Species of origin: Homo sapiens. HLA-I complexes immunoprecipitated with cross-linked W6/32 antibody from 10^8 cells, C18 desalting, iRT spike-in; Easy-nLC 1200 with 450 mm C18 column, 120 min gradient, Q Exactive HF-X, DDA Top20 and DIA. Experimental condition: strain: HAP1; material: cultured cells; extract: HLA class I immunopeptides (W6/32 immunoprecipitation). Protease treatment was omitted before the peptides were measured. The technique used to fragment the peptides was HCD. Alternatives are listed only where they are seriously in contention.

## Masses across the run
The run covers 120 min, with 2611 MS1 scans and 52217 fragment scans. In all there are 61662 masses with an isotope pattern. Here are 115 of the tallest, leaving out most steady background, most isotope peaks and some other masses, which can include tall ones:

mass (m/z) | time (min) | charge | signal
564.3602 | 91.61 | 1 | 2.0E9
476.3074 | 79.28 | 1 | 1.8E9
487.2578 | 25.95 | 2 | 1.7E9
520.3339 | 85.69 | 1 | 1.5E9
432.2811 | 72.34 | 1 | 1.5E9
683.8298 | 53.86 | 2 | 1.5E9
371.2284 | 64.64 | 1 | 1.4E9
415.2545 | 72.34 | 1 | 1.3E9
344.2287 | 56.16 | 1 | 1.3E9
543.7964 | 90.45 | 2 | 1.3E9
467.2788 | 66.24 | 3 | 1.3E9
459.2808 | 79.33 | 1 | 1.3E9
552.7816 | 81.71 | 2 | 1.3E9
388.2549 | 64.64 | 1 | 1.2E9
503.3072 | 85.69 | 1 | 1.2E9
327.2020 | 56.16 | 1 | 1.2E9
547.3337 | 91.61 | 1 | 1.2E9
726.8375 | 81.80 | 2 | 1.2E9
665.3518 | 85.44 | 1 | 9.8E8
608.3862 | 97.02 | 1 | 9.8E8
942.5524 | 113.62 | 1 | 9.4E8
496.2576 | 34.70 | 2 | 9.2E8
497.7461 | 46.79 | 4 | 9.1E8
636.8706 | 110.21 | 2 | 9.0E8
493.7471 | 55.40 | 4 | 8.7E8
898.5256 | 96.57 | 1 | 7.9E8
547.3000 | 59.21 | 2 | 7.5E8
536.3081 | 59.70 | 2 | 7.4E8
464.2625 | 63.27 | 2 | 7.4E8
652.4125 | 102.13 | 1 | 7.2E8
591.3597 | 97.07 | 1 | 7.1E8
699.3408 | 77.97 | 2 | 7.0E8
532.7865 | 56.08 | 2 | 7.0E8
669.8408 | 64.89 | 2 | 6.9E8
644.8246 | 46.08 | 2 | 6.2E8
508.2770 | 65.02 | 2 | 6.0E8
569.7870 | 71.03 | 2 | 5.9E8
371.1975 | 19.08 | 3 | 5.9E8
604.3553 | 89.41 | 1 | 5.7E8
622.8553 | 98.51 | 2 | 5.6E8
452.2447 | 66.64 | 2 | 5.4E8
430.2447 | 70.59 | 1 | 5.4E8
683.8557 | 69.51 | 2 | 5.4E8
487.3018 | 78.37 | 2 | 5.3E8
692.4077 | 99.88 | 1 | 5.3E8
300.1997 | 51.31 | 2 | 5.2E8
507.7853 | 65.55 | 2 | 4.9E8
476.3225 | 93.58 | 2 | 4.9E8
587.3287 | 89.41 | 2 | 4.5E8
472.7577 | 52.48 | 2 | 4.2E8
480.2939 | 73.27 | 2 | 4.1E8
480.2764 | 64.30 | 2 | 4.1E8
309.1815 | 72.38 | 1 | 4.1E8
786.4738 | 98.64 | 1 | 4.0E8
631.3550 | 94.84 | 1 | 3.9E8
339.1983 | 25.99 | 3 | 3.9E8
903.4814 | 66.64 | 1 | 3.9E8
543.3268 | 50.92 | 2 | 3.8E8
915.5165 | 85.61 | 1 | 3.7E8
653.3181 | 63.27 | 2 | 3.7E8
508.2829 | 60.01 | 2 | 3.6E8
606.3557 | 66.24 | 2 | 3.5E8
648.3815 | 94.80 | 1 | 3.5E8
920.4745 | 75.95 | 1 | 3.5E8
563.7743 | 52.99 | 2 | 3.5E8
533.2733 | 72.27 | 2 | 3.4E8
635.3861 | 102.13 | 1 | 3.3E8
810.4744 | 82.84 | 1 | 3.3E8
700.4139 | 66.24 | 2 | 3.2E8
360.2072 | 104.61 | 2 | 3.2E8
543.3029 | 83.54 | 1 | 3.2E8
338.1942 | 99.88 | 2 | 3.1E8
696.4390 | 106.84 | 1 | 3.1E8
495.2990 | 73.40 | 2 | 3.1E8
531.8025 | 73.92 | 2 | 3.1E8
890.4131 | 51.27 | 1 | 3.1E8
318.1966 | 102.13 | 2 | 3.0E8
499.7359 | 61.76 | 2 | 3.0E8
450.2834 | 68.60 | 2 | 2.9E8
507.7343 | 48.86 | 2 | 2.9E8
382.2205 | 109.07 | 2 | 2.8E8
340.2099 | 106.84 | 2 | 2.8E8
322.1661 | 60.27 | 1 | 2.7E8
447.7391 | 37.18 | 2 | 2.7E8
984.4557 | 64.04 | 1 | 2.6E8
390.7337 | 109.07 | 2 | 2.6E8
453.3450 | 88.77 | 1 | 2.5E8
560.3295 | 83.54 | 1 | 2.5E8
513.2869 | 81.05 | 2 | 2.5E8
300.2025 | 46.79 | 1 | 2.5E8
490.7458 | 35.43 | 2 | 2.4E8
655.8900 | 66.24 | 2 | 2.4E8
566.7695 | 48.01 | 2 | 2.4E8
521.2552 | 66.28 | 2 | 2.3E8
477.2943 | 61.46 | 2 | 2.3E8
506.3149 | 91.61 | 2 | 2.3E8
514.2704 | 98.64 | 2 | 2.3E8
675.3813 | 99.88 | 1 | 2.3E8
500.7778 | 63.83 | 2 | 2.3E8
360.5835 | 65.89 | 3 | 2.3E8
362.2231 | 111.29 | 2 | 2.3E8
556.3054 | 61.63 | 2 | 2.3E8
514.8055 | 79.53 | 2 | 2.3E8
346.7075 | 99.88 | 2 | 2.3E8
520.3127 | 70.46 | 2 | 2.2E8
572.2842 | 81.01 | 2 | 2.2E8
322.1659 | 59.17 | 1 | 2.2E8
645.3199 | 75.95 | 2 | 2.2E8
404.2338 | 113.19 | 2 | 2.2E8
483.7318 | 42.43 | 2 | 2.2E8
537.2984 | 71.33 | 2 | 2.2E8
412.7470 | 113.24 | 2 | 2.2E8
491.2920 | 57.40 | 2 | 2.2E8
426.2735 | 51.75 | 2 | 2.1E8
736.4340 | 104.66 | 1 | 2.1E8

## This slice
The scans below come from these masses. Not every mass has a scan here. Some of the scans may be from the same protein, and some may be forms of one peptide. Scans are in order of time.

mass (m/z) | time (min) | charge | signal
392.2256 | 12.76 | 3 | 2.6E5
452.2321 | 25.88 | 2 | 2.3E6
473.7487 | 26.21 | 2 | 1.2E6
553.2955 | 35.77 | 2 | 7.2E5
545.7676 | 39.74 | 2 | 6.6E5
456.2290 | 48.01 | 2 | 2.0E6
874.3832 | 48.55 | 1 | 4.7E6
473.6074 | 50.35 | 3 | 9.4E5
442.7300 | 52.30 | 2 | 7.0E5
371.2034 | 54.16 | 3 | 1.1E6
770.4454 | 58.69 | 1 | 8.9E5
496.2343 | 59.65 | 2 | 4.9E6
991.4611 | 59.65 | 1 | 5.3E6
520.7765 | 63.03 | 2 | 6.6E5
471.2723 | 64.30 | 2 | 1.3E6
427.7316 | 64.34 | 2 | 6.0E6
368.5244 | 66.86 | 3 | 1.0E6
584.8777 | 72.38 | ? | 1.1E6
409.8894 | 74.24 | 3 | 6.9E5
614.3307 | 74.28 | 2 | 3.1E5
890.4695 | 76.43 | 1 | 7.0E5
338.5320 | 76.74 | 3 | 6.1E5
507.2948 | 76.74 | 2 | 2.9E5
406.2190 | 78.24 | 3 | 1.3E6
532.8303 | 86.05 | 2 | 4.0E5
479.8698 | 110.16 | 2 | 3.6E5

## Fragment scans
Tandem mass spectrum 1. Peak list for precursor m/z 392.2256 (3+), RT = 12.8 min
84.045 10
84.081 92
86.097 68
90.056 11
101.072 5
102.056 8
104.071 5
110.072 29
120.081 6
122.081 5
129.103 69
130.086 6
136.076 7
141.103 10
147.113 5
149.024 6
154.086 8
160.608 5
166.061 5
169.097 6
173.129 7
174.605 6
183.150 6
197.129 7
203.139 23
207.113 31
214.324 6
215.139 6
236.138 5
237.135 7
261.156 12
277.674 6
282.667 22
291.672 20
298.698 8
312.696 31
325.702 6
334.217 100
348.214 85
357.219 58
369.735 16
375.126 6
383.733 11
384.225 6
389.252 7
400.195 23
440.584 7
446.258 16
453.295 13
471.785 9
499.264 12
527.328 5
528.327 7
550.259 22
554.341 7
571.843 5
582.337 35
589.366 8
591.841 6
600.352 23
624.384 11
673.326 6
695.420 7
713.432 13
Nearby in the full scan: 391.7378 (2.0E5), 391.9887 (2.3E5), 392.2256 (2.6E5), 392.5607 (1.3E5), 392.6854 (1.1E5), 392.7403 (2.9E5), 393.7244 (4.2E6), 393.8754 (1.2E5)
Rank 1: NREVSSLKNK
Posterior probability: 0.90
From: Myosin-9 (MYH9, P35579)
Matched peaks:
- 84.045: imm(E-H2O)
- 84.081: imm(K-NH3)
- 86.097: imm(L/I)
- 102.056: imm(E)
- 129.103: y1-H2O
- 130.086: y1-NH3
- 147.113: y1
- 261.156: y2
- 389.252: y3
- 400.195: b3
- 499.264: b4
- 589.366: y5
- 673.326: b6

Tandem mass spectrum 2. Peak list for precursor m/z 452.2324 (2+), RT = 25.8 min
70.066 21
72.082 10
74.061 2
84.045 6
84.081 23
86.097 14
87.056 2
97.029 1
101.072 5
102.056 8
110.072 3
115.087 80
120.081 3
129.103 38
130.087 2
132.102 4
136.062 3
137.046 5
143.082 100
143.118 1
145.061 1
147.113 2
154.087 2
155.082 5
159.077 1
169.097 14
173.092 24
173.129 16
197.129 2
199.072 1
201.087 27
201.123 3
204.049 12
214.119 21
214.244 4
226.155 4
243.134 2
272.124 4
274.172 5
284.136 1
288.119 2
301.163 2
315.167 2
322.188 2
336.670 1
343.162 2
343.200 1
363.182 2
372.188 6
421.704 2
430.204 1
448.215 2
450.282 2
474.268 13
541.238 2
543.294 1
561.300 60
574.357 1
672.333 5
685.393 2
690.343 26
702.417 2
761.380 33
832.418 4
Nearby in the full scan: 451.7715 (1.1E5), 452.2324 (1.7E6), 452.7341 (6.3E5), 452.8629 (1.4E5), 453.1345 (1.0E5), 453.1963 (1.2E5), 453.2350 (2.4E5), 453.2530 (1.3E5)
Rank 1: AAAESGREL
Posterior probability: 0.98
From: Molybdenum cofactor sulfurase (MOCOS, Q96EN8)
Matched peaks:
- 84.045: imm(E-H2O)
- 86.097: imm(L/I)
- 102.056: imm(E)
- 115.087: a2
- 132.102: y1
- 143.082: b2
- 145.061: int. SG
- 173.092: int. AE-CO
- 201.087: int. AE
- 214.119: b3
- 243.134: y2-H2O
- 272.124: int. AAE
- 288.119: int. AES
- 301.163: int. SGR
- 315.167: a4
- 336.670: y6-H2O²⁺
- 343.162: b4
- 372.188: y7-H2O²⁺
- 430.204: int. ESGR
- 474.268: y4
- 543.294: y5-H2O
- 561.300: y5
- 672.333: y6-H2O
- 690.343: y6
- 761.380: y7
- 832.418: y8

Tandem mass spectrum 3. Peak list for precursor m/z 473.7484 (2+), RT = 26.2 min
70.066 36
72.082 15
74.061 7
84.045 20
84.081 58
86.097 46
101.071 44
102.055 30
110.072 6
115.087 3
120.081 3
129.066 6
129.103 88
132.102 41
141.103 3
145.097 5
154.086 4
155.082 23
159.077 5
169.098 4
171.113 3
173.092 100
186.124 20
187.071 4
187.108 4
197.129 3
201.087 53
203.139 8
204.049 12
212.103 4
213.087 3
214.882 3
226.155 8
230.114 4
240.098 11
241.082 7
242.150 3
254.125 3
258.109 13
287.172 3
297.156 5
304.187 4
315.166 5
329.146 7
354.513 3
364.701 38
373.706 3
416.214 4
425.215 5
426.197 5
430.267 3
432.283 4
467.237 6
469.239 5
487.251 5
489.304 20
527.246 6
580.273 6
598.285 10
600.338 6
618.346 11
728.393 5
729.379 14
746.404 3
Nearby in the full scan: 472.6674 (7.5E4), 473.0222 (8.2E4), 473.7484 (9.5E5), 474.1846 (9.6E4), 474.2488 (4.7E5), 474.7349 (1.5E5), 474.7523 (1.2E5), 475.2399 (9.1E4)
Rank 1: AEQEGKTAL
Posterior probability: 0.99
From: Centrosome-associated protein CEP250 (CEP250, Q9BV73)
Matched peaks:
- 74.061: imm(T)
- 84.045: imm(E-H2O)
- 84.081: imm(K-NH3)
- 86.097: imm(L/I)
- 101.071: imm(Q)
- 102.055: imm(E)
- 132.102: y1
- 159.077: int. EG-CO
- 173.092: a2
- 186.124: int. GK
- 187.071: int. EG
- 201.087: b2
- 203.139: y2
- 230.114: int. EQ-CO
- 240.098: int. EQ-H2O
- 258.109: int. EQ
- 287.172: int. GKT
- 297.156: int. EGK-H2O
- 304.187: y3
- 315.166: int. EGK
- 329.146: b3
- 364.701: y7-H2O²⁺
- 373.706: y7²⁺
- 416.214: int. EGKT
- 432.283: y4
- 489.304: y5
- 600.338: y6-H2O
- 618.346: y6
- 728.393: y7-H2O
- 729.379: y7-NH3
- 746.404: y7

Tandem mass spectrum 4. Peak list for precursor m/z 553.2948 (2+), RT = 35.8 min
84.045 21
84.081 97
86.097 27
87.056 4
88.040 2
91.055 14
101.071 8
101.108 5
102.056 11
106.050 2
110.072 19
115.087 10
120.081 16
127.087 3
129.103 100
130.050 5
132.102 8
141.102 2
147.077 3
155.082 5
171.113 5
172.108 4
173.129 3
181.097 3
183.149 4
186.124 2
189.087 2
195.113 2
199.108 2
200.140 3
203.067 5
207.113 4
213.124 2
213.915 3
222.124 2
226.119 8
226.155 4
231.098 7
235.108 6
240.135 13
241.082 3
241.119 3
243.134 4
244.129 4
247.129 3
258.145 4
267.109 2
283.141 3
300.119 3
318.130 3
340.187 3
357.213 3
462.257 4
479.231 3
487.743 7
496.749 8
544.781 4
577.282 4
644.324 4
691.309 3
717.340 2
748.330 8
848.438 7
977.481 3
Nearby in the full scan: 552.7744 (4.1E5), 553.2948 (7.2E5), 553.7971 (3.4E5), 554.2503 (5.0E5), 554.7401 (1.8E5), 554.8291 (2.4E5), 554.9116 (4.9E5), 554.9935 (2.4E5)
Rank 1: KESALDKSDL
Posterior probability: 0.99
From: Zinc finger protein 148 (ZNF148, Q9UQR1)
Matched peaks:
- 84.045: imm(E-H2O)
- 84.081: imm(K-NH3)
- 86.097: imm(L/I)
- 88.040: imm(D)
- 101.108: a1
- 102.056: imm(E)
- 132.102: y1
- 240.135: b2-H2O
- 241.119: b2-NH3
- 247.129: y2
- 258.145: b2
- 462.257: y4
- 479.231: b9-NH3²⁺
- 487.743: b9²⁺
- 544.781: parent-NH3²⁺
- 577.282: y5
- 644.324: b6
- 848.438: y8
- 977.481: y9

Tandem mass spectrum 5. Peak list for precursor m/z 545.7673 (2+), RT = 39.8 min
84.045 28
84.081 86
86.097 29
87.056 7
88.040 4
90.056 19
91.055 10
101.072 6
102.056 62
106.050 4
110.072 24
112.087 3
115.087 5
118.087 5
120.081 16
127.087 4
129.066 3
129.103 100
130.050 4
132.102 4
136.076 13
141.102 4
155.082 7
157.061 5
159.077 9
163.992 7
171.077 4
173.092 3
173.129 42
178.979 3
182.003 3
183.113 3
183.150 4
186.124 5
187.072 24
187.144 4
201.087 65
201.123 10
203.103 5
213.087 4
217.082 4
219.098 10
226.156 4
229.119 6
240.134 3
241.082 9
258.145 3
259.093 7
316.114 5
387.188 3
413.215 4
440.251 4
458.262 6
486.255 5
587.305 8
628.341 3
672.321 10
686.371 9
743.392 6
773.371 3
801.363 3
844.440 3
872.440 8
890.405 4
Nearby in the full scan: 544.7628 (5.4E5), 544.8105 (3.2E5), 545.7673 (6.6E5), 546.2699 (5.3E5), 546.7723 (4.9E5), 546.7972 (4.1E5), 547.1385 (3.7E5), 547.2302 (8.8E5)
Rank 1: SLKEEVGEEA
Posterior probability: 0.99
From: Myosin-9 (MYH9, P35579)
Matched peaks:
- 84.045: imm(E-H2O)
- 84.081: imm(K-NH3)
- 86.097: imm(L/I)
- 90.056: y1
- 102.056: imm(E)
- 173.129: a2
- 183.113: b2-H2O
- 201.087: y2-H2O
- 201.123: b2
- 219.098: y2
- 316.114: int. GEE
- 387.188: int. KEE
- 440.251: b4-H2O
- 458.262: b4
- 486.255: int. KEEV
- 587.305: b5
- 686.371: b6
- 743.392: b7
- 844.440: a8
- 872.440: b8
- 890.405: y8

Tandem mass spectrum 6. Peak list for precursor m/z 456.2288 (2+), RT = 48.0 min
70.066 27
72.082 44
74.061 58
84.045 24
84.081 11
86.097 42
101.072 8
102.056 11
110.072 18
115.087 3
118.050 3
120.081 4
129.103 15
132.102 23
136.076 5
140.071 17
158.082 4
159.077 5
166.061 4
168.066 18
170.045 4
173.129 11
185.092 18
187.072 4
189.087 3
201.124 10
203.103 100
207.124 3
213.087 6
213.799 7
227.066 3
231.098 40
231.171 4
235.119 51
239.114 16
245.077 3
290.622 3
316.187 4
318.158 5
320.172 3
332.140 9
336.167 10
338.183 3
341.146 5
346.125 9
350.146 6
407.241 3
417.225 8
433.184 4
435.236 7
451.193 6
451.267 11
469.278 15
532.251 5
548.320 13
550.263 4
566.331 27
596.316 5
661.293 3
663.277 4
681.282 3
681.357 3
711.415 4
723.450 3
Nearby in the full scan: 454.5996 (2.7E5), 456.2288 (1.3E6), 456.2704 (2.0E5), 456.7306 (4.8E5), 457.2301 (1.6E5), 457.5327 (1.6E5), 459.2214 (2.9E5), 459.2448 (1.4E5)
Rank 1: TEDPHTVL
Posterior probability: 0.99
From: Transcription factor E4F1 (E4F1, Q66K89)
Matched peaks:
- 70.066: imm(P)
- 72.082: imm(V)
- 74.061: a1
- 84.045: imm(E-H2O)
- 86.097: imm(L/I)
- 102.056: imm(E)
- 110.072: imm(H)
- 132.102: y1
- 173.129: int. TV-CO
- 201.124: int. TV
- 203.103: a2
- 207.124: int. PH-CO
- 213.087: b2-H2O
- 227.066: int. ED-H2O
- 231.098: b2
- 231.171: y2
- 235.119: int. PH
- 239.114: int. HT
- 245.077: int. ED
- 290.622: b5²⁺
- 318.158: int. PHT-H2O
- 320.172: int. HTV-H2O
- 332.140: b6-H2O²⁺
- 336.167: int. PHT
- 338.183: int. HTV
- 341.146: b6²⁺
- 346.125: b3
- 350.146: int. DPH
- 435.236: int. PHTV
- 451.193: int. DPHT
- 451.267: y4-H2O
- 469.278: y4
- 548.320: y5-H2O
- 566.331: y5
- 663.277: b6-H2O
- 681.282: b6
- 681.357: y6

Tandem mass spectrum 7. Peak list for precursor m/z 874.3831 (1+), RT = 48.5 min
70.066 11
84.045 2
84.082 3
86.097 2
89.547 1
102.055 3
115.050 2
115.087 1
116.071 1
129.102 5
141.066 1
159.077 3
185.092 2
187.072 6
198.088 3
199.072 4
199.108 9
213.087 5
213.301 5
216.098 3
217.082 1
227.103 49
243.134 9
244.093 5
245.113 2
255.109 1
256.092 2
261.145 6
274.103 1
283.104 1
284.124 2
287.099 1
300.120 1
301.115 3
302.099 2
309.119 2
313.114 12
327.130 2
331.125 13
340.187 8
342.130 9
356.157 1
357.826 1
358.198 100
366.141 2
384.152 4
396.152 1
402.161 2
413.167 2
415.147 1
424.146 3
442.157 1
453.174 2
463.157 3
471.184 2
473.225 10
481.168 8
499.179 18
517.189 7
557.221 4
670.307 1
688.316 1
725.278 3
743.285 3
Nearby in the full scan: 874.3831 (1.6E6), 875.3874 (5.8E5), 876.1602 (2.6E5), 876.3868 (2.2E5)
Rank 1: GEGGTDPEL
Posterior probability: 0.99
From: Anaphase-promoting complex subunit 2 (ANAPC2, Q9UJX6)
Matched peaks:
- 70.066: imm(P)
- 84.045: imm(E-H2O)
- 86.097: imm(L/I)
- 102.055: imm(E)
- 115.050: int. GG
- 159.077: a2
- 185.092: int. DP-CO
- 187.072: b2
- 199.072: int. TD-H2O
- 199.108: int. PE-CO
- 213.087: int. DP
- 216.098: a3
- 217.082: int. TD
- 227.103: int. PE
- 243.134: y2-H2O
- 244.093: b3
- 256.092: int. GTD-H2O
- 261.145: y2
- 274.103: int. GTD
- 283.104: b4-H2O
- 301.115: b4
- 331.125: int. GGTD
- 340.187: y3-H2O
- 342.130: int. DPE
- 358.198: y3
- 384.152: b5-H2O
- 402.161: b5
- 473.225: y4
- 499.179: b6-H2O
- 517.189: b6
- 670.307: y7-H2O
- 688.316: y7
- 725.278: b8-H2O
- 743.285: b8

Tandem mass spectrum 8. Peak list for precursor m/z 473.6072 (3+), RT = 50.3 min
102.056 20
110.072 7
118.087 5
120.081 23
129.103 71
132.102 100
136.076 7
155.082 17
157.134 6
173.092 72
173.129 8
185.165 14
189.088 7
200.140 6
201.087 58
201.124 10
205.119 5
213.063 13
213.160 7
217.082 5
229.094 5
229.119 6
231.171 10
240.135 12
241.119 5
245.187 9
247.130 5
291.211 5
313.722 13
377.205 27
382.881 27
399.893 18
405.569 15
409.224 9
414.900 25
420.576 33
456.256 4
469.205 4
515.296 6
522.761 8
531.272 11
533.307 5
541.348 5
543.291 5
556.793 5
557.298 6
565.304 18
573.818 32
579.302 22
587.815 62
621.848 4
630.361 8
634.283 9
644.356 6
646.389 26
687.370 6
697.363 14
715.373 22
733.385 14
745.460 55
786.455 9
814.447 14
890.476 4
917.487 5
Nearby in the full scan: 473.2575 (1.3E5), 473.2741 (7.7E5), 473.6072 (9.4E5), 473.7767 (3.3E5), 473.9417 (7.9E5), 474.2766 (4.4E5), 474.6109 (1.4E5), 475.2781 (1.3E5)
Rank 1: KENFDKKGNIIL
Posterior probability: 0.90
From: Constitutive coactivator of peroxisome proliferator-activated receptor gamma (FAM120B, Q96EK7)
Matched peaks:
- 102.056: imm(E)
- 120.081: imm(F)
- 132.102: y1
- 240.135: b2-H2O
- 241.119: b2-NH3
- 245.187: y2
- 522.761: b9-NH3²⁺
- 531.272: b9²⁺
- 579.302: b10-NH3²⁺
- 587.815: b10²⁺
- 634.283: b5
- 644.356: b11²⁺
- 890.476: b7
Likely interfering peptide: AEVSRATVL (2+), giving b2 201.087, y2 231.171, b5 543.291, y6 646.389, b7 715.373, y7 745.460, b8 814.447

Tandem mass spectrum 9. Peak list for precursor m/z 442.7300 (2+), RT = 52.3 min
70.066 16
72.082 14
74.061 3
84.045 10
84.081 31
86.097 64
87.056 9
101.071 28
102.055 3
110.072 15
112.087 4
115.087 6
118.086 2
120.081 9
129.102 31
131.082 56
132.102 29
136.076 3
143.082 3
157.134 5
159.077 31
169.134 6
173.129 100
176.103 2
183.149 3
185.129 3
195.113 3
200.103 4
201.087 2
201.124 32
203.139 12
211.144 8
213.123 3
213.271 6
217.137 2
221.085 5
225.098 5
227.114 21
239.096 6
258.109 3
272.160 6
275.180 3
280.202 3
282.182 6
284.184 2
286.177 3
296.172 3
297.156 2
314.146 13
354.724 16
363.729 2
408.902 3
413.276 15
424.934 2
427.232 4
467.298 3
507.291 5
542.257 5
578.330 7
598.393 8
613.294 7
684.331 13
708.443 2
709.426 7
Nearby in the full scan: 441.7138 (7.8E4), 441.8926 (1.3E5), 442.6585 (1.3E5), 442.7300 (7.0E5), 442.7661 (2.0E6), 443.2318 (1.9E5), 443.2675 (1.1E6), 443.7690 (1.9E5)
Rank 1: SLAADISHA
Posterior probability: 0.98
From: Transcription factor E4F1 (E4F1, Q66K89)
Matched peaks:
- 86.097: imm(L/I)
- 110.072: imm(H)
- 173.129: a2
- 201.124: b2
- 227.114: y2
- 258.109: int. AAD
- 272.160: b3
- 314.146: y3
- 427.232: y4
- 542.257: y5
- 613.294: y6
- 684.331: y7

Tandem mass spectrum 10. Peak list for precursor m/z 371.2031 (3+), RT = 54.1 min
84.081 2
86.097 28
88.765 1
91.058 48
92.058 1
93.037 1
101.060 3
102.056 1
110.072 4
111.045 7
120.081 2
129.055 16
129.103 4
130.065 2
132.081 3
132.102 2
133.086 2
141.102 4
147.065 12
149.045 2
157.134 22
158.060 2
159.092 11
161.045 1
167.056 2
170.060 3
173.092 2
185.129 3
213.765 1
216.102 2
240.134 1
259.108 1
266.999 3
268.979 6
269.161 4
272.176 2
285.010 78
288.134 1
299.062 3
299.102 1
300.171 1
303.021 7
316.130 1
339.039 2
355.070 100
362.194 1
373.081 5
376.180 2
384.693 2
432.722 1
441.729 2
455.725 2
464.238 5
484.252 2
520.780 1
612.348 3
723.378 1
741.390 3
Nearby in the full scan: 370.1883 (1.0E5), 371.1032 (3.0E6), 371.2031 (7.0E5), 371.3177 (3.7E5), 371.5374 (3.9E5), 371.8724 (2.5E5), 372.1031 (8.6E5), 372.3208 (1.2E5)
Rank 1: ALWEKNTHL
Posterior probability: 0.99
From: Centrosome-associated protein CEP250 (CEP250, Q9BV73)
Matched peaks:
- 84.081: imm(K-NH3)
- 86.097: imm(L/I)
- 102.056: imm(E)
- 110.072: imm(H)
- 132.102: y1
- 157.134: a2
- 159.092: imm(W)
- 185.129: b2
- 269.161: y2
- 362.194: y6-H2O²⁺
- 455.725: y7-NH3²⁺
- 464.238: y7²⁺
- 484.252: y4
- 520.780: y8²⁺
- 612.348: y5
- 723.378: y6-H2O
- 741.390: y6

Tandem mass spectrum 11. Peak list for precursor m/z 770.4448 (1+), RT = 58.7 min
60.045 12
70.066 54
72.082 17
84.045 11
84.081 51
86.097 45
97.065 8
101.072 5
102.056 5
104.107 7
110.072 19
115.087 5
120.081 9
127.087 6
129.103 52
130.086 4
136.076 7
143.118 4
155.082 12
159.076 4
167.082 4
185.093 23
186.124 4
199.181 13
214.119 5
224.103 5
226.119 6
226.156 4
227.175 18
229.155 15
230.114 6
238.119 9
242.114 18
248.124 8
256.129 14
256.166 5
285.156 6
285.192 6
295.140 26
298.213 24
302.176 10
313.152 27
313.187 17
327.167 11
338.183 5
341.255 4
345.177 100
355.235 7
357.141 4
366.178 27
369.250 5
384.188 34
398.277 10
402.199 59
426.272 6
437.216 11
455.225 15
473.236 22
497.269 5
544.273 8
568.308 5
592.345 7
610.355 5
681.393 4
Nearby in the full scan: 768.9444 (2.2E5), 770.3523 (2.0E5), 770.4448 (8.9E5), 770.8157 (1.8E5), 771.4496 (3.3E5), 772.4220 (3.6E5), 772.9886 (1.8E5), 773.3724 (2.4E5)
Rank 1: LLAAGPSAA
Posterior probability: 0.99
From: Nuclear pore membrane glycoprotein 210 (NUP210, Q8TEM1)
Matched peaks:
- 60.045: imm(S)
- 70.066: imm(P)
- 86.097: imm(L/I)
- 127.087: int. GP-CO
- 155.082: int. GP
- 159.076: int. SA
- 167.082: int. PS-H2O
- 185.093: int. PS
- 199.181: a2
- 224.103: int. GPS-H2O
- 226.119: int. AGP
- 227.175: b2
- 230.114: y3-H2O
- 238.119: int. PSA-H2O
- 242.114: int. GPS
- 248.124: y3
- 256.129: int. PSA
- 256.166: int. LAA
- 298.213: b3
- 313.152: int. AGPS
- 313.187: int. LAAG
- 327.167: y4-H2O
- 341.255: a4
- 345.177: y4
- 369.250: b4
- 384.188: y5-H2O
- 398.277: a5
- 402.199: y5
- 426.272: b5
- 455.225: y6-H2O
- 473.236: y6
- 544.273: y7
- 592.345: b7-H2O
- 610.355: b7
- 681.393: b8

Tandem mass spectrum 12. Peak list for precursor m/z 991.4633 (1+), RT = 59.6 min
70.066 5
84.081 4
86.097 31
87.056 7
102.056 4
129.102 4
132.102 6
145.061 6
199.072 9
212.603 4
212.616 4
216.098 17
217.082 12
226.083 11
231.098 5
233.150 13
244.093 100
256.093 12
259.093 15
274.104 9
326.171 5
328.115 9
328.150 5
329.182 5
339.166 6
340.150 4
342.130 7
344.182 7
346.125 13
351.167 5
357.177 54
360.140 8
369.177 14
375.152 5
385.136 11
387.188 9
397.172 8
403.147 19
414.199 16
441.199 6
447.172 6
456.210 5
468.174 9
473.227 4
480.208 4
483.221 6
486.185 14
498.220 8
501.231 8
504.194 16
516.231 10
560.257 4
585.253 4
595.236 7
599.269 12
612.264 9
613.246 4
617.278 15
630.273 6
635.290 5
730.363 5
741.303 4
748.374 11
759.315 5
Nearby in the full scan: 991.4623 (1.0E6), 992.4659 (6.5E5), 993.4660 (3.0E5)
Rank 1: NEIGSEETL
Posterior probability: 0.99
From: Alanyl-tRNA editing protein Aarsd1 (AARSD1, Q9BTE6)
Matched peaks:
- 86.097: imm(L/I)
- 87.056: a1
- 102.056: imm(E)
- 132.102: y1
- 145.061: int. GS
- 199.072: int. SE-H2O
- 216.098: a2
- 217.082: int. SE
- 231.098: int. ET
- 233.150: y2
- 244.093: b2
- 256.093: int. GSE-H2O
- 259.093: int. EE
- 274.104: int. GSE
- 328.115: int. SEE-H2O
- 329.182: a3
- 342.130: int. EET-H2O
- 344.182: y3-H2O
- 346.125: int. SEE
- 357.177: b3
- 360.140: int. EET
- 387.188: int. EIGS
- 397.172: b4-NH3
- 403.147: int. GSEE
- 414.199: b4
- 447.172: int. SEET
- 473.227: y4-H2O
- 483.221: b5-H2O
- 501.231: b5
- 560.257: y5-H2O
- 612.264: b6-H2O
- 613.246: b6-NH3
- 617.278: y6-H2O
- 630.273: b6
- 635.290: y6
- 730.363: y7-H2O
- 741.303: b7-H2O
- 748.374: y7
- 759.315: b7

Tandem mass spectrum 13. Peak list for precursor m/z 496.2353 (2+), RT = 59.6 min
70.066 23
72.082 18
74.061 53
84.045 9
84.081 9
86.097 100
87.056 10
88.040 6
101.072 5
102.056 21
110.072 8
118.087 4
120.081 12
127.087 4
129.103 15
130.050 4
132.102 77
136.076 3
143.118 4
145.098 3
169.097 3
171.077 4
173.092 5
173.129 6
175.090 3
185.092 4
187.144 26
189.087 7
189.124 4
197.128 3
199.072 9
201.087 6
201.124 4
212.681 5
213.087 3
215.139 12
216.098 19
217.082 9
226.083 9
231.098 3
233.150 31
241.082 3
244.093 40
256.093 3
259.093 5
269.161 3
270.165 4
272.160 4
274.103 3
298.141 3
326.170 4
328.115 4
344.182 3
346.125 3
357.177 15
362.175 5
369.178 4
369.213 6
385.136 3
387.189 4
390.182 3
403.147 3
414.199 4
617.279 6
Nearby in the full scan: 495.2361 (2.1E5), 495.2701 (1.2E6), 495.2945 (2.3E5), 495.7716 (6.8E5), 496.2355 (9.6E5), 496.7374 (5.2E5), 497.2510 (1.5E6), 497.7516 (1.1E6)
The same neutral mass as scan 12, in a different charge state and at about the same time. Recurring here: that scan's b2, b3, b4, y1 and y2.
Rank 1: NEIGSEETL
Posterior probability: 0.98
From: Alanyl-tRNA editing protein Aarsd1 (AARSD1, Q9BTE6)
Matched peaks:
- 74.061: imm(T)
- 84.045: imm(E-H2O)
- 86.097: imm(L/I)
- 87.056: a1
- 102.056: imm(E)
- 132.102: y1
- 189.087: int. SE-CO
- 199.072: int. SE-H2O
- 213.087: int. ET-H2O
- 215.139: y2-H2O
- 216.098: a2
- 217.082: int. SE
- 226.083: b2-H2O
- 231.098: int. ET
- 233.150: y2
- 241.082: int. EE-H2O
- 244.093: b2
- 256.093: int. GSE-H2O
- 259.093: int. EE
- 274.103: int. GSE
- 328.115: int. SEE-H2O
- 344.182: y3-H2O
- 346.125: int. SEE
- 357.177: b3
- 387.189: int. EIGS
- 403.147: int. GSEE
- 414.199: b4
- 617.279: y6-H2O

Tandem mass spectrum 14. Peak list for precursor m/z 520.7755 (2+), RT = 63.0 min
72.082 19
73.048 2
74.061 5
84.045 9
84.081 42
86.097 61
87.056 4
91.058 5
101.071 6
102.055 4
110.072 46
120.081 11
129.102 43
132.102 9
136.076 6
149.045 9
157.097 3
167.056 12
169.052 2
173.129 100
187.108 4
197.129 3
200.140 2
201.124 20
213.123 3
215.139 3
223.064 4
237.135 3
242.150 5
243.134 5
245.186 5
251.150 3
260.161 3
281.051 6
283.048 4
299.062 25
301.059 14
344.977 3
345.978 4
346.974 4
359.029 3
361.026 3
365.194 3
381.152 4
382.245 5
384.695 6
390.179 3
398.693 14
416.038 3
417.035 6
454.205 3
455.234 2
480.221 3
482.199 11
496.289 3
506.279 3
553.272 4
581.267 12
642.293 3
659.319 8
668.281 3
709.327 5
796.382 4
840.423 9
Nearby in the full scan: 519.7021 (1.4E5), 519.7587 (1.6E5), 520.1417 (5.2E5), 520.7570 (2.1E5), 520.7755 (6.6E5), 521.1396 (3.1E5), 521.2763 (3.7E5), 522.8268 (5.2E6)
Rank 1: SLTDQHVQL
Posterior probability: 0.95
From: 3-ketoacyl-CoA thiolase, mitochondrial (ACAA2, P42765)
Matched peaks:
- 72.082: imm(V)
- 74.061: imm(T)
- 84.045: imm(Q-NH3)
- 86.097: imm(L/I)
- 101.071: imm(Q)
- 110.072: imm(H)
- 132.102: y1
- 173.129: a2
- 197.129: int. LT-H2O
- 201.124: b2
- 215.139: int. LT
- 237.135: int. HV
- 242.150: y2-H2O
- 243.134: y2-NH3
- 260.161: y2
- 365.194: int. QHV
- 381.152: int. DQH
- 480.221: int. DQHV
- 482.199: int. TDQH
- 496.289: y4
- 840.423: y7

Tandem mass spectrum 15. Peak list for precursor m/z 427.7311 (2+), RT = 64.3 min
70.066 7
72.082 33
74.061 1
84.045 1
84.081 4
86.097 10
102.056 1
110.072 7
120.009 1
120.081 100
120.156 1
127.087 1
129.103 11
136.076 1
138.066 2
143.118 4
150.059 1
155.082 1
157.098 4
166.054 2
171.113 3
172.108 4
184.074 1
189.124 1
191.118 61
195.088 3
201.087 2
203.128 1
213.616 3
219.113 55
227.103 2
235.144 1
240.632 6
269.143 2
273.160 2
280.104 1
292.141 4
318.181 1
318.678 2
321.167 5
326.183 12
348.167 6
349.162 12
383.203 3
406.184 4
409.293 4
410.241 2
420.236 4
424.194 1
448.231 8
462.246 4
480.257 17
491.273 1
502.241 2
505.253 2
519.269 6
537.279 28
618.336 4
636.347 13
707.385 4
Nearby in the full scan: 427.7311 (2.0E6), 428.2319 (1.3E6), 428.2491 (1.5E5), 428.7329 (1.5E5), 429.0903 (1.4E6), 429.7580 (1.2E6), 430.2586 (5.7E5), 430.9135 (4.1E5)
Rank 1: FAVGPGHGI
Posterior probability: 0.99
From: Sialidase-3 (NEU3, Q9UQ49)
Matched peaks:
- 70.066: imm(P)
- 72.082: imm(V)
- 86.097: imm(L/I)
- 110.072: imm(H)
- 120.081: imm(F)
- 127.087: int. GP-CO
- 129.103: int. VG-CO
- 155.082: int. GP
- 157.098: int. VG
- 171.113: y2-H2O
- 189.124: y2
- 191.118: a2
- 195.088: int. GH
- 219.113: b2
- 240.632: y5²⁺
- 269.143: y6²⁺
- 292.141: int. PGH
- 318.181: b3
- 318.678: y7²⁺
- 326.183: y3
- 349.162: int. GPGH
- 383.203: y4
- 480.257: y5
- 537.279: y6
- 636.347: y7
- 707.385: y8

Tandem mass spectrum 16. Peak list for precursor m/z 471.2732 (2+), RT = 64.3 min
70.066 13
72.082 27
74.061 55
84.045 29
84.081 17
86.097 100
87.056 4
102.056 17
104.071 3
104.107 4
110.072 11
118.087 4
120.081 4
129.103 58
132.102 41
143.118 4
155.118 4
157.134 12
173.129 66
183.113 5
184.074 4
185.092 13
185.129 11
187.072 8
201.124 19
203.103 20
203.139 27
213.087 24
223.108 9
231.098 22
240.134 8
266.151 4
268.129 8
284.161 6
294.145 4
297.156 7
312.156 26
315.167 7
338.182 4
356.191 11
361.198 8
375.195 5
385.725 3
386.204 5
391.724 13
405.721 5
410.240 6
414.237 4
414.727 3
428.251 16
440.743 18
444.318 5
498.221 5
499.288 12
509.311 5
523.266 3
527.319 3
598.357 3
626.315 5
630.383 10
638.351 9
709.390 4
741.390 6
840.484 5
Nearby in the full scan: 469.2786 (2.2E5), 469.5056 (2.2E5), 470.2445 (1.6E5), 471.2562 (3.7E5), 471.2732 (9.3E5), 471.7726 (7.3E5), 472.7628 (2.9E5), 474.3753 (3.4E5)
Rank 1: TEVLQAPAI
Posterior probability: 0.80
From: Protein phosphatase 1 regulatory subunit 3F (PPP1R3F, Q6ZSY5), if the peptide is right
Matched peaks:
- 70.066: imm(P)
- 72.082: imm(V)
- 74.061: a1
- 84.045: imm(E-H2O)
- 86.097: imm(L/I)
- 102.056: imm(E)
- 132.102: y1
- 185.129: y2-H2O
- 203.103: a2
- 203.139: y2
- 213.087: b2-H2O
- 231.098: b2
- 240.134: int. APA
- 297.156: int. QAP
- 312.156: b3-H2O
- 410.240: int. LQAP
- 499.288: y5
- 840.484: y8

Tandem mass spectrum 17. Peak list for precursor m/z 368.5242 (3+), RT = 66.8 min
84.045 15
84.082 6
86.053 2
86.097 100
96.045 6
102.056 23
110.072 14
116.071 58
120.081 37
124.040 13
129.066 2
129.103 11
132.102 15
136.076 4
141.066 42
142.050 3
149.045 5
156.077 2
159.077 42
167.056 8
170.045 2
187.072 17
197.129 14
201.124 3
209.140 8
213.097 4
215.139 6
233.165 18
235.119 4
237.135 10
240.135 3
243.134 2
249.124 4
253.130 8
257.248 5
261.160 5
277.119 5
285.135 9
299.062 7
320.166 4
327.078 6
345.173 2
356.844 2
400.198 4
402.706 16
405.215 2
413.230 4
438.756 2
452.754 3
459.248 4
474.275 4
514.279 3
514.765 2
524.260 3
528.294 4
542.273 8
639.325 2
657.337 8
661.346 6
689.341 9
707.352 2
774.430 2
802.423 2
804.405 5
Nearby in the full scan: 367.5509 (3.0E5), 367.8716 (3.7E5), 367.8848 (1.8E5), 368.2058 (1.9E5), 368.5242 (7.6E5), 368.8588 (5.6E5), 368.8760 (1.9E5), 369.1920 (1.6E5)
Rank 1: GEIFEKFHP
Posterior probability: 0.99
From: NADH dehydrogenase [ubiquinone] 1 subunit C2 (NDUFC2, O95298)
Matched peaks:
- 84.045: imm(E-H2O)
- 84.082: imm(K-NH3)
- 86.097: imm(L/I)
- 102.056: imm(E)
- 110.072: imm(H)
- 116.071: y1
- 120.081: imm(F)
- 159.077: a2
- 187.072: b2
- 215.139: int. EI-CO
- 233.165: int. IF-CO
- 235.119: y2-H2O
- 243.134: int. EI
- 249.124: int. FE-CO
- 253.130: y2
- 261.160: int. IF
- 277.119: int. FE
- 285.135: int. FH
- 320.166: y5-H2O²⁺
- 400.198: y3
- 402.706: y6²⁺
- 405.215: int. FEK
- 413.230: int. KFH
- 459.248: y7²⁺
- 514.765: y8-H2O²⁺
- 528.294: y4
- 542.273: int. EKFH
- 639.325: y5-H2O
- 657.337: y5
- 804.405: y6

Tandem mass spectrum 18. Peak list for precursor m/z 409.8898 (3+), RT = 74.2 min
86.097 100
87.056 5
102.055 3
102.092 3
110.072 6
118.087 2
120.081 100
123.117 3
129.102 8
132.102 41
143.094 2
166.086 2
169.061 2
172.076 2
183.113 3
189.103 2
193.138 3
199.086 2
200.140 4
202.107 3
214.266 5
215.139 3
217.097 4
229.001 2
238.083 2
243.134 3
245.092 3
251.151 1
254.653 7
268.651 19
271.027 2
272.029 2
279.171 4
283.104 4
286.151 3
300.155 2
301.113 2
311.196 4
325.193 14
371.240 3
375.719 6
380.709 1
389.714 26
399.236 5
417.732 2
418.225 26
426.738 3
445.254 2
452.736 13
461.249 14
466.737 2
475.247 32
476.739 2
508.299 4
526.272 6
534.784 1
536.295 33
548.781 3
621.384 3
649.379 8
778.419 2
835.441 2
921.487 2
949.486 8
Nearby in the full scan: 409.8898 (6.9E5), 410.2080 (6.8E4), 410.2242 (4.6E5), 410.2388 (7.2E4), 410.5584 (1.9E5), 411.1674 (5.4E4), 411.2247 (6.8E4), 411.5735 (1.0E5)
Rank 1: RELHLEGNFL
Posterior probability: 0.99
From: Leucine-rich repeat-containing protein 20 (LRRC20, Q8TCA0)
Matched peaks:
- 86.097: imm(L/I)
- 87.056: imm(N)
- 102.055: imm(E)
- 110.072: imm(H)
- 120.081: imm(F)
- 132.102: y1
- 215.139: int. EL-CO
- 243.134: int. EL
- 251.151: int. LH
- 268.651: b4²⁺
- 279.171: y2
- 283.104: int. EGN-H2O
- 286.151: b2
- 300.155: int. LEG
- 301.113: int. EGN
- 325.193: b5²⁺
- 371.240: a3
- 380.709: b6-H2O²⁺
- 389.714: b6²⁺
- 399.236: b3
- 418.225: b7²⁺
- 466.737: b8-NH3²⁺
- 475.247: b8²⁺
- 508.299: a4
- 536.295: b4
- 548.781: b9²⁺
- 621.384: a5
- 649.379: b5
- 778.419: b6
- 835.441: b7
- 921.487: a8
- 949.486: b8

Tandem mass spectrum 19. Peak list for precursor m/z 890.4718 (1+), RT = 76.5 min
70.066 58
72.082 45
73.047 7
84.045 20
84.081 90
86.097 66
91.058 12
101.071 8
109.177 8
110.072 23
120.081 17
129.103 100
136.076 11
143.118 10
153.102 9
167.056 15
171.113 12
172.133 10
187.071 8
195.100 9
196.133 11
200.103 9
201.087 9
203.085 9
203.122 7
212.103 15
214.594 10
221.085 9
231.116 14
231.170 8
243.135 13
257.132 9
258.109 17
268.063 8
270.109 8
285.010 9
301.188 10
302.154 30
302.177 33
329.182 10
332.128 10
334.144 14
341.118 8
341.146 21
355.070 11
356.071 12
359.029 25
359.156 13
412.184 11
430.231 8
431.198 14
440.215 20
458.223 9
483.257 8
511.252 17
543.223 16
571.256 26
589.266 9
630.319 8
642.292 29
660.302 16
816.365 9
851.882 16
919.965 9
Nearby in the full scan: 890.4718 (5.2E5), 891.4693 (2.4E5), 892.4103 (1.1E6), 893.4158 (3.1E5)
Rank 1: VMAEGTAVL
Posterior probability: 0.90
From: MOB-like protein phocein (MOB4, Q9Y3A3)
Matched peaks:
- 72.082: imm(V)
- 84.045: imm(E-H2O)
- 86.097: imm(L/I)
- 203.122: a2
- 231.116: b2
- 231.170: y2
- 258.109: int. AEG
- 302.154: b3
- 329.182: int. GTAV
- 332.128: int. MAE
- 359.156: int. AEGT
- 431.198: b4
- 571.256: b6-H2O
- 589.266: b6
- 642.292: b7-H2O
- 660.302: b7

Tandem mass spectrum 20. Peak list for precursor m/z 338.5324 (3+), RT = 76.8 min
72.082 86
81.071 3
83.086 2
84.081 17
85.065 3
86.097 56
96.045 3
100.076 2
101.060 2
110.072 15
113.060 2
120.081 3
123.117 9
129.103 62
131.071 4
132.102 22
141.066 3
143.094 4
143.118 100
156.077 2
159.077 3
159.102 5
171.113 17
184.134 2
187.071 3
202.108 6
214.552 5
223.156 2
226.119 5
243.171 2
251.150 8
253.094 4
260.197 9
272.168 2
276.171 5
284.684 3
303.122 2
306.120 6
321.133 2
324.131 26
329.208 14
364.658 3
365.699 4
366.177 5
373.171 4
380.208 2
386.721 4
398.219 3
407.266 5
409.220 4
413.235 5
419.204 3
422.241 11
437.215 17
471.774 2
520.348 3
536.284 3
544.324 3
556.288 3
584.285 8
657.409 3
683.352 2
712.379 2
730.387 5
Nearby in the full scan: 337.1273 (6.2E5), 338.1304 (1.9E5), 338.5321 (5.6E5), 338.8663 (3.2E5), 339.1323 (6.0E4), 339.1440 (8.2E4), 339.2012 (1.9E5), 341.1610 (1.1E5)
Rank 1: AVADHLFKL
Posterior probability: 0.99
From: Alanyl-tRNA editing protein Aarsd1 (AARSD1, Q9BTE6)
Matched peaks:
- 72.082: imm(V)
- 84.081: imm(K-NH3)
- 86.097: imm(L/I)
- 110.072: imm(H)
- 120.081: imm(F)
- 132.102: y1
- 143.118: a2
- 159.077: int. AD-CO
- 171.113: b2
- 187.071: int. AD
- 223.156: int. HL-CO
- 243.171: y2-NH3
- 251.150: int. HL
- 253.094: int. DH
- 260.197: y2
- 276.171: int. FK
- 324.131: int. ADH
- 329.208: y5²⁺
- 366.177: int. DHL
- 386.721: y6²⁺
- 398.219: int. HLF
- 407.266: y3
- 413.235: y7-H2O²⁺
- 422.241: y7²⁺
- 437.215: int. ADHL
- 471.774: y8²⁺
- 520.348: y4
- 657.409: y5

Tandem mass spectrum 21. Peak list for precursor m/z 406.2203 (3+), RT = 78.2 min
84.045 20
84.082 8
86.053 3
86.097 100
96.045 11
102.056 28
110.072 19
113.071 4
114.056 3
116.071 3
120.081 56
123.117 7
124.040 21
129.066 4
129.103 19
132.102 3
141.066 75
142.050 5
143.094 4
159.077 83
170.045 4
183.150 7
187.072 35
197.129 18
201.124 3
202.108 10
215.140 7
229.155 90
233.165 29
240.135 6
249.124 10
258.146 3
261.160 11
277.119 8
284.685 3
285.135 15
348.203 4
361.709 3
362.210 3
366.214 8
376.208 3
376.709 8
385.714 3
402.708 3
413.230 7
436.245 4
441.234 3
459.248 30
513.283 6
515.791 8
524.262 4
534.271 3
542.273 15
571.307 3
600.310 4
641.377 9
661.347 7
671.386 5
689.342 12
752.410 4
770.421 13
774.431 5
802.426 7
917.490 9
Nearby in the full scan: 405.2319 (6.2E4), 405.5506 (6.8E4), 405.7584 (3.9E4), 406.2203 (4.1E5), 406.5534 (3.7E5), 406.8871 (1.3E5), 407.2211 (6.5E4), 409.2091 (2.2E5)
Compared with scan 17, this peptide measures about 113.09 Da heavier. Recurring here: scan 17's b2. Shifted by that mass: that scan's y1 to 229.155 (y2 here), y2 to 366.214 (y3 here), y3 to 513.283 (y4 here), y4 to 641.377 (y5 here), y5 to 770.421 (y6 here).
Rank 1: GEIFEKFHPI
Posterior probability: 0.99
From: NADH dehydrogenase [ubiquinone] 1 subunit C2 (NDUFC2, O95298)
Matched peaks:
- 84.045: imm(E-H2O)
- 84.082: imm(K-NH3)
- 86.097: imm(L/I)
- 102.056: imm(E)
- 110.072: imm(H)
- 120.081: imm(F)
- 132.102: y1
- 159.077: a2
- 187.072: b2
- 229.155: y2
- 233.165: int. IF-CO
- 240.135: int. EK-H2O
- 249.124: int. FE-CO
- 258.146: int. EK
- 261.160: int. IF
- 277.119: int. FE
- 285.135: int. FH
- 348.203: y3-H2O
- 366.214: y3
- 376.709: y6-H2O²⁺
- 385.714: y6²⁺
- 413.230: int. KFH
- 459.248: y7²⁺
- 513.283: y4
- 515.791: y8²⁺
- 534.271: b9-H2O²⁺
- 542.273: int. EKFH
- 571.307: y9-H2O²⁺
- 641.377: y5
- 752.410: y6-H2O
- 770.421: y6
- 917.490: y7

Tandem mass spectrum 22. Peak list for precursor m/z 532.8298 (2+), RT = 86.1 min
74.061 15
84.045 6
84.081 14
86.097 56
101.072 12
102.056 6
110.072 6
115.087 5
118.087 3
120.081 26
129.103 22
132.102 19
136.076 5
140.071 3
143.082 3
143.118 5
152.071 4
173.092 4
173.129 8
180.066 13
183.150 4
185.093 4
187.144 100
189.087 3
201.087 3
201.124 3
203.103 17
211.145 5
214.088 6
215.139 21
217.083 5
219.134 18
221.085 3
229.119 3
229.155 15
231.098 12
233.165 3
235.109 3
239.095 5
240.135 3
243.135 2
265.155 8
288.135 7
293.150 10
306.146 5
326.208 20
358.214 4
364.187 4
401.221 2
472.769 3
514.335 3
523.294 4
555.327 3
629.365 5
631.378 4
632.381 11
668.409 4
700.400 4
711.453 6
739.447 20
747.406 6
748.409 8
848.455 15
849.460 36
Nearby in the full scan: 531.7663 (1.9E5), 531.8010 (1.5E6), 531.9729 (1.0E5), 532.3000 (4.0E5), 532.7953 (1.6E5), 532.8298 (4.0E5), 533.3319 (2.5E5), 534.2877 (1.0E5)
Rank 1: AEVRVIAPPL
Posterior probability: 0.99
From: Leucine-rich repeat-containing protein 20 (LRRC20, Q8TCA0)
Matched peaks:
- 84.045: imm(E-H2O)
- 86.097: imm(L/I)
- 102.056: imm(E)
- 132.102: y1
- 173.092: a2
- 201.087: b2
- 211.145: y2-H2O
- 229.155: y2
- 326.208: y3
- 555.327: b5
- 668.409: b6
- 711.453: a7
- 739.447: b7

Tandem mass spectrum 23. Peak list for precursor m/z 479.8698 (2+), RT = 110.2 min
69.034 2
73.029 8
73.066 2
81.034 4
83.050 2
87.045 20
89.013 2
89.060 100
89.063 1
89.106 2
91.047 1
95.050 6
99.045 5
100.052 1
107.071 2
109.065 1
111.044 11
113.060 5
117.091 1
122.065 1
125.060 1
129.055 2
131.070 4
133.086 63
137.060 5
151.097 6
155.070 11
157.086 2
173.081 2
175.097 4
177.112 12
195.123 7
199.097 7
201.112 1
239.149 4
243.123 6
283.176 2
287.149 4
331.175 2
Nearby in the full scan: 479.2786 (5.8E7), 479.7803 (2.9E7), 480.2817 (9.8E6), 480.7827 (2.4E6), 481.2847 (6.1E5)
Rank 1: unknown

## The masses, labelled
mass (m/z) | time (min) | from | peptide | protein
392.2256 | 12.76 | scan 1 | NREVSSLKNK | MYH9
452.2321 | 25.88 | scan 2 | AAAESGREL | MOCOS
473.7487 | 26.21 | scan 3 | AEQEGKTAL | CEP250
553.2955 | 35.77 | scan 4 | KESALDKSDL | ZNF148
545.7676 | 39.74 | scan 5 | SLKEEVGEEA | MYH9
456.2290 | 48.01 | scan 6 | TEDPHTVL | E4F1
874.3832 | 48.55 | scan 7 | GEGGTDPEL | ANAPC2
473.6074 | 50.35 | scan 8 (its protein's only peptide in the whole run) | KENFDKKGNIIL | FAM120B (rests on one peptide)
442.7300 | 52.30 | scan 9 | SLAADISHA | E4F1
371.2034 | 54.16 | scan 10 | ALWEKNTHL | CEP250
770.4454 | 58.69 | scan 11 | LLAAGPSAA | NUP210
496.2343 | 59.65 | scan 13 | NEIGSEETL | AARSD1
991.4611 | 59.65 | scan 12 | NEIGSEETL | AARSD1
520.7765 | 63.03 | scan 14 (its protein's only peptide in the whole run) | SLTDQHVQL | ACAA2 (rests on one peptide)
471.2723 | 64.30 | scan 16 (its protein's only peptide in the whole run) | TEVLQAPAI (uncertain) | PPP1R3F, if the peptide is right (rests on one peptide)
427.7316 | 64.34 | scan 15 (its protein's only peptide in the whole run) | FAVGPGHGI | NEU3 (rests on one peptide)
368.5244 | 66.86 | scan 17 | GEIFEKFHP | NDUFC2
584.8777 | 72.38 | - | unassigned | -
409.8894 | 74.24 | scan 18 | RELHLEGNFL | LRRC20
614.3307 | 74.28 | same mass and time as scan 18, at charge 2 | RELHLEGNFL | LRRC20
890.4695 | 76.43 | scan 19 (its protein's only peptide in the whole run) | VMAEGTAVL | MOB4 (rests on one peptide)
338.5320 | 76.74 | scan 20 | AVADHLFKL | AARSD1
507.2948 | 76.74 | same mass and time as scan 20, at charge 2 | AVADHLFKL | AARSD1
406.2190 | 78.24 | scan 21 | GEIFEKFHPI | NDUFC2
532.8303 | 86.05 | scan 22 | AEVRVIAPPL | LRRC20
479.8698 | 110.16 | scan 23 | unassigned | -

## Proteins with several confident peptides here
- Scans 1 and 5: 2 peptides of Myosin-9 (MYH9, P35579). These scans cover residues 45-54 and 1911-1920 of its 1960 residues.
- Scans 3 and 10: 2 peptides of Centrosome-associated protein CEP250 (CEP250, Q9BV73). These scans cover residues 656-664 and 836-844 of its 2442 residues.
- Scans 6 and 9: 2 peptides of Transcription factor E4F1 (E4F1, Q66K89). These scans cover residues 126-134 and 622-629 of its 784 residues.
- Scans 12, 13 and 20: 2 peptides of Alanyl-tRNA editing protein Aarsd1 (AARSD1, Q9BTE6). These scans cover residues 117-125 and 331-339 of its 412 residues.
- Scans 17 and 21: 2 peptides of NADH dehydrogenase [ubiquinone] 1 subunit C2 (NDUFC2, O95298). These scans cover residues 109-118 of its 119 residues.
- Scans 18 and 22: 2 peptides of Leucine-rich repeat-containing protein 20 (LRRC20, Q8TCA0). These scans cover residues 77-86 and 158-167 of its 184 residues.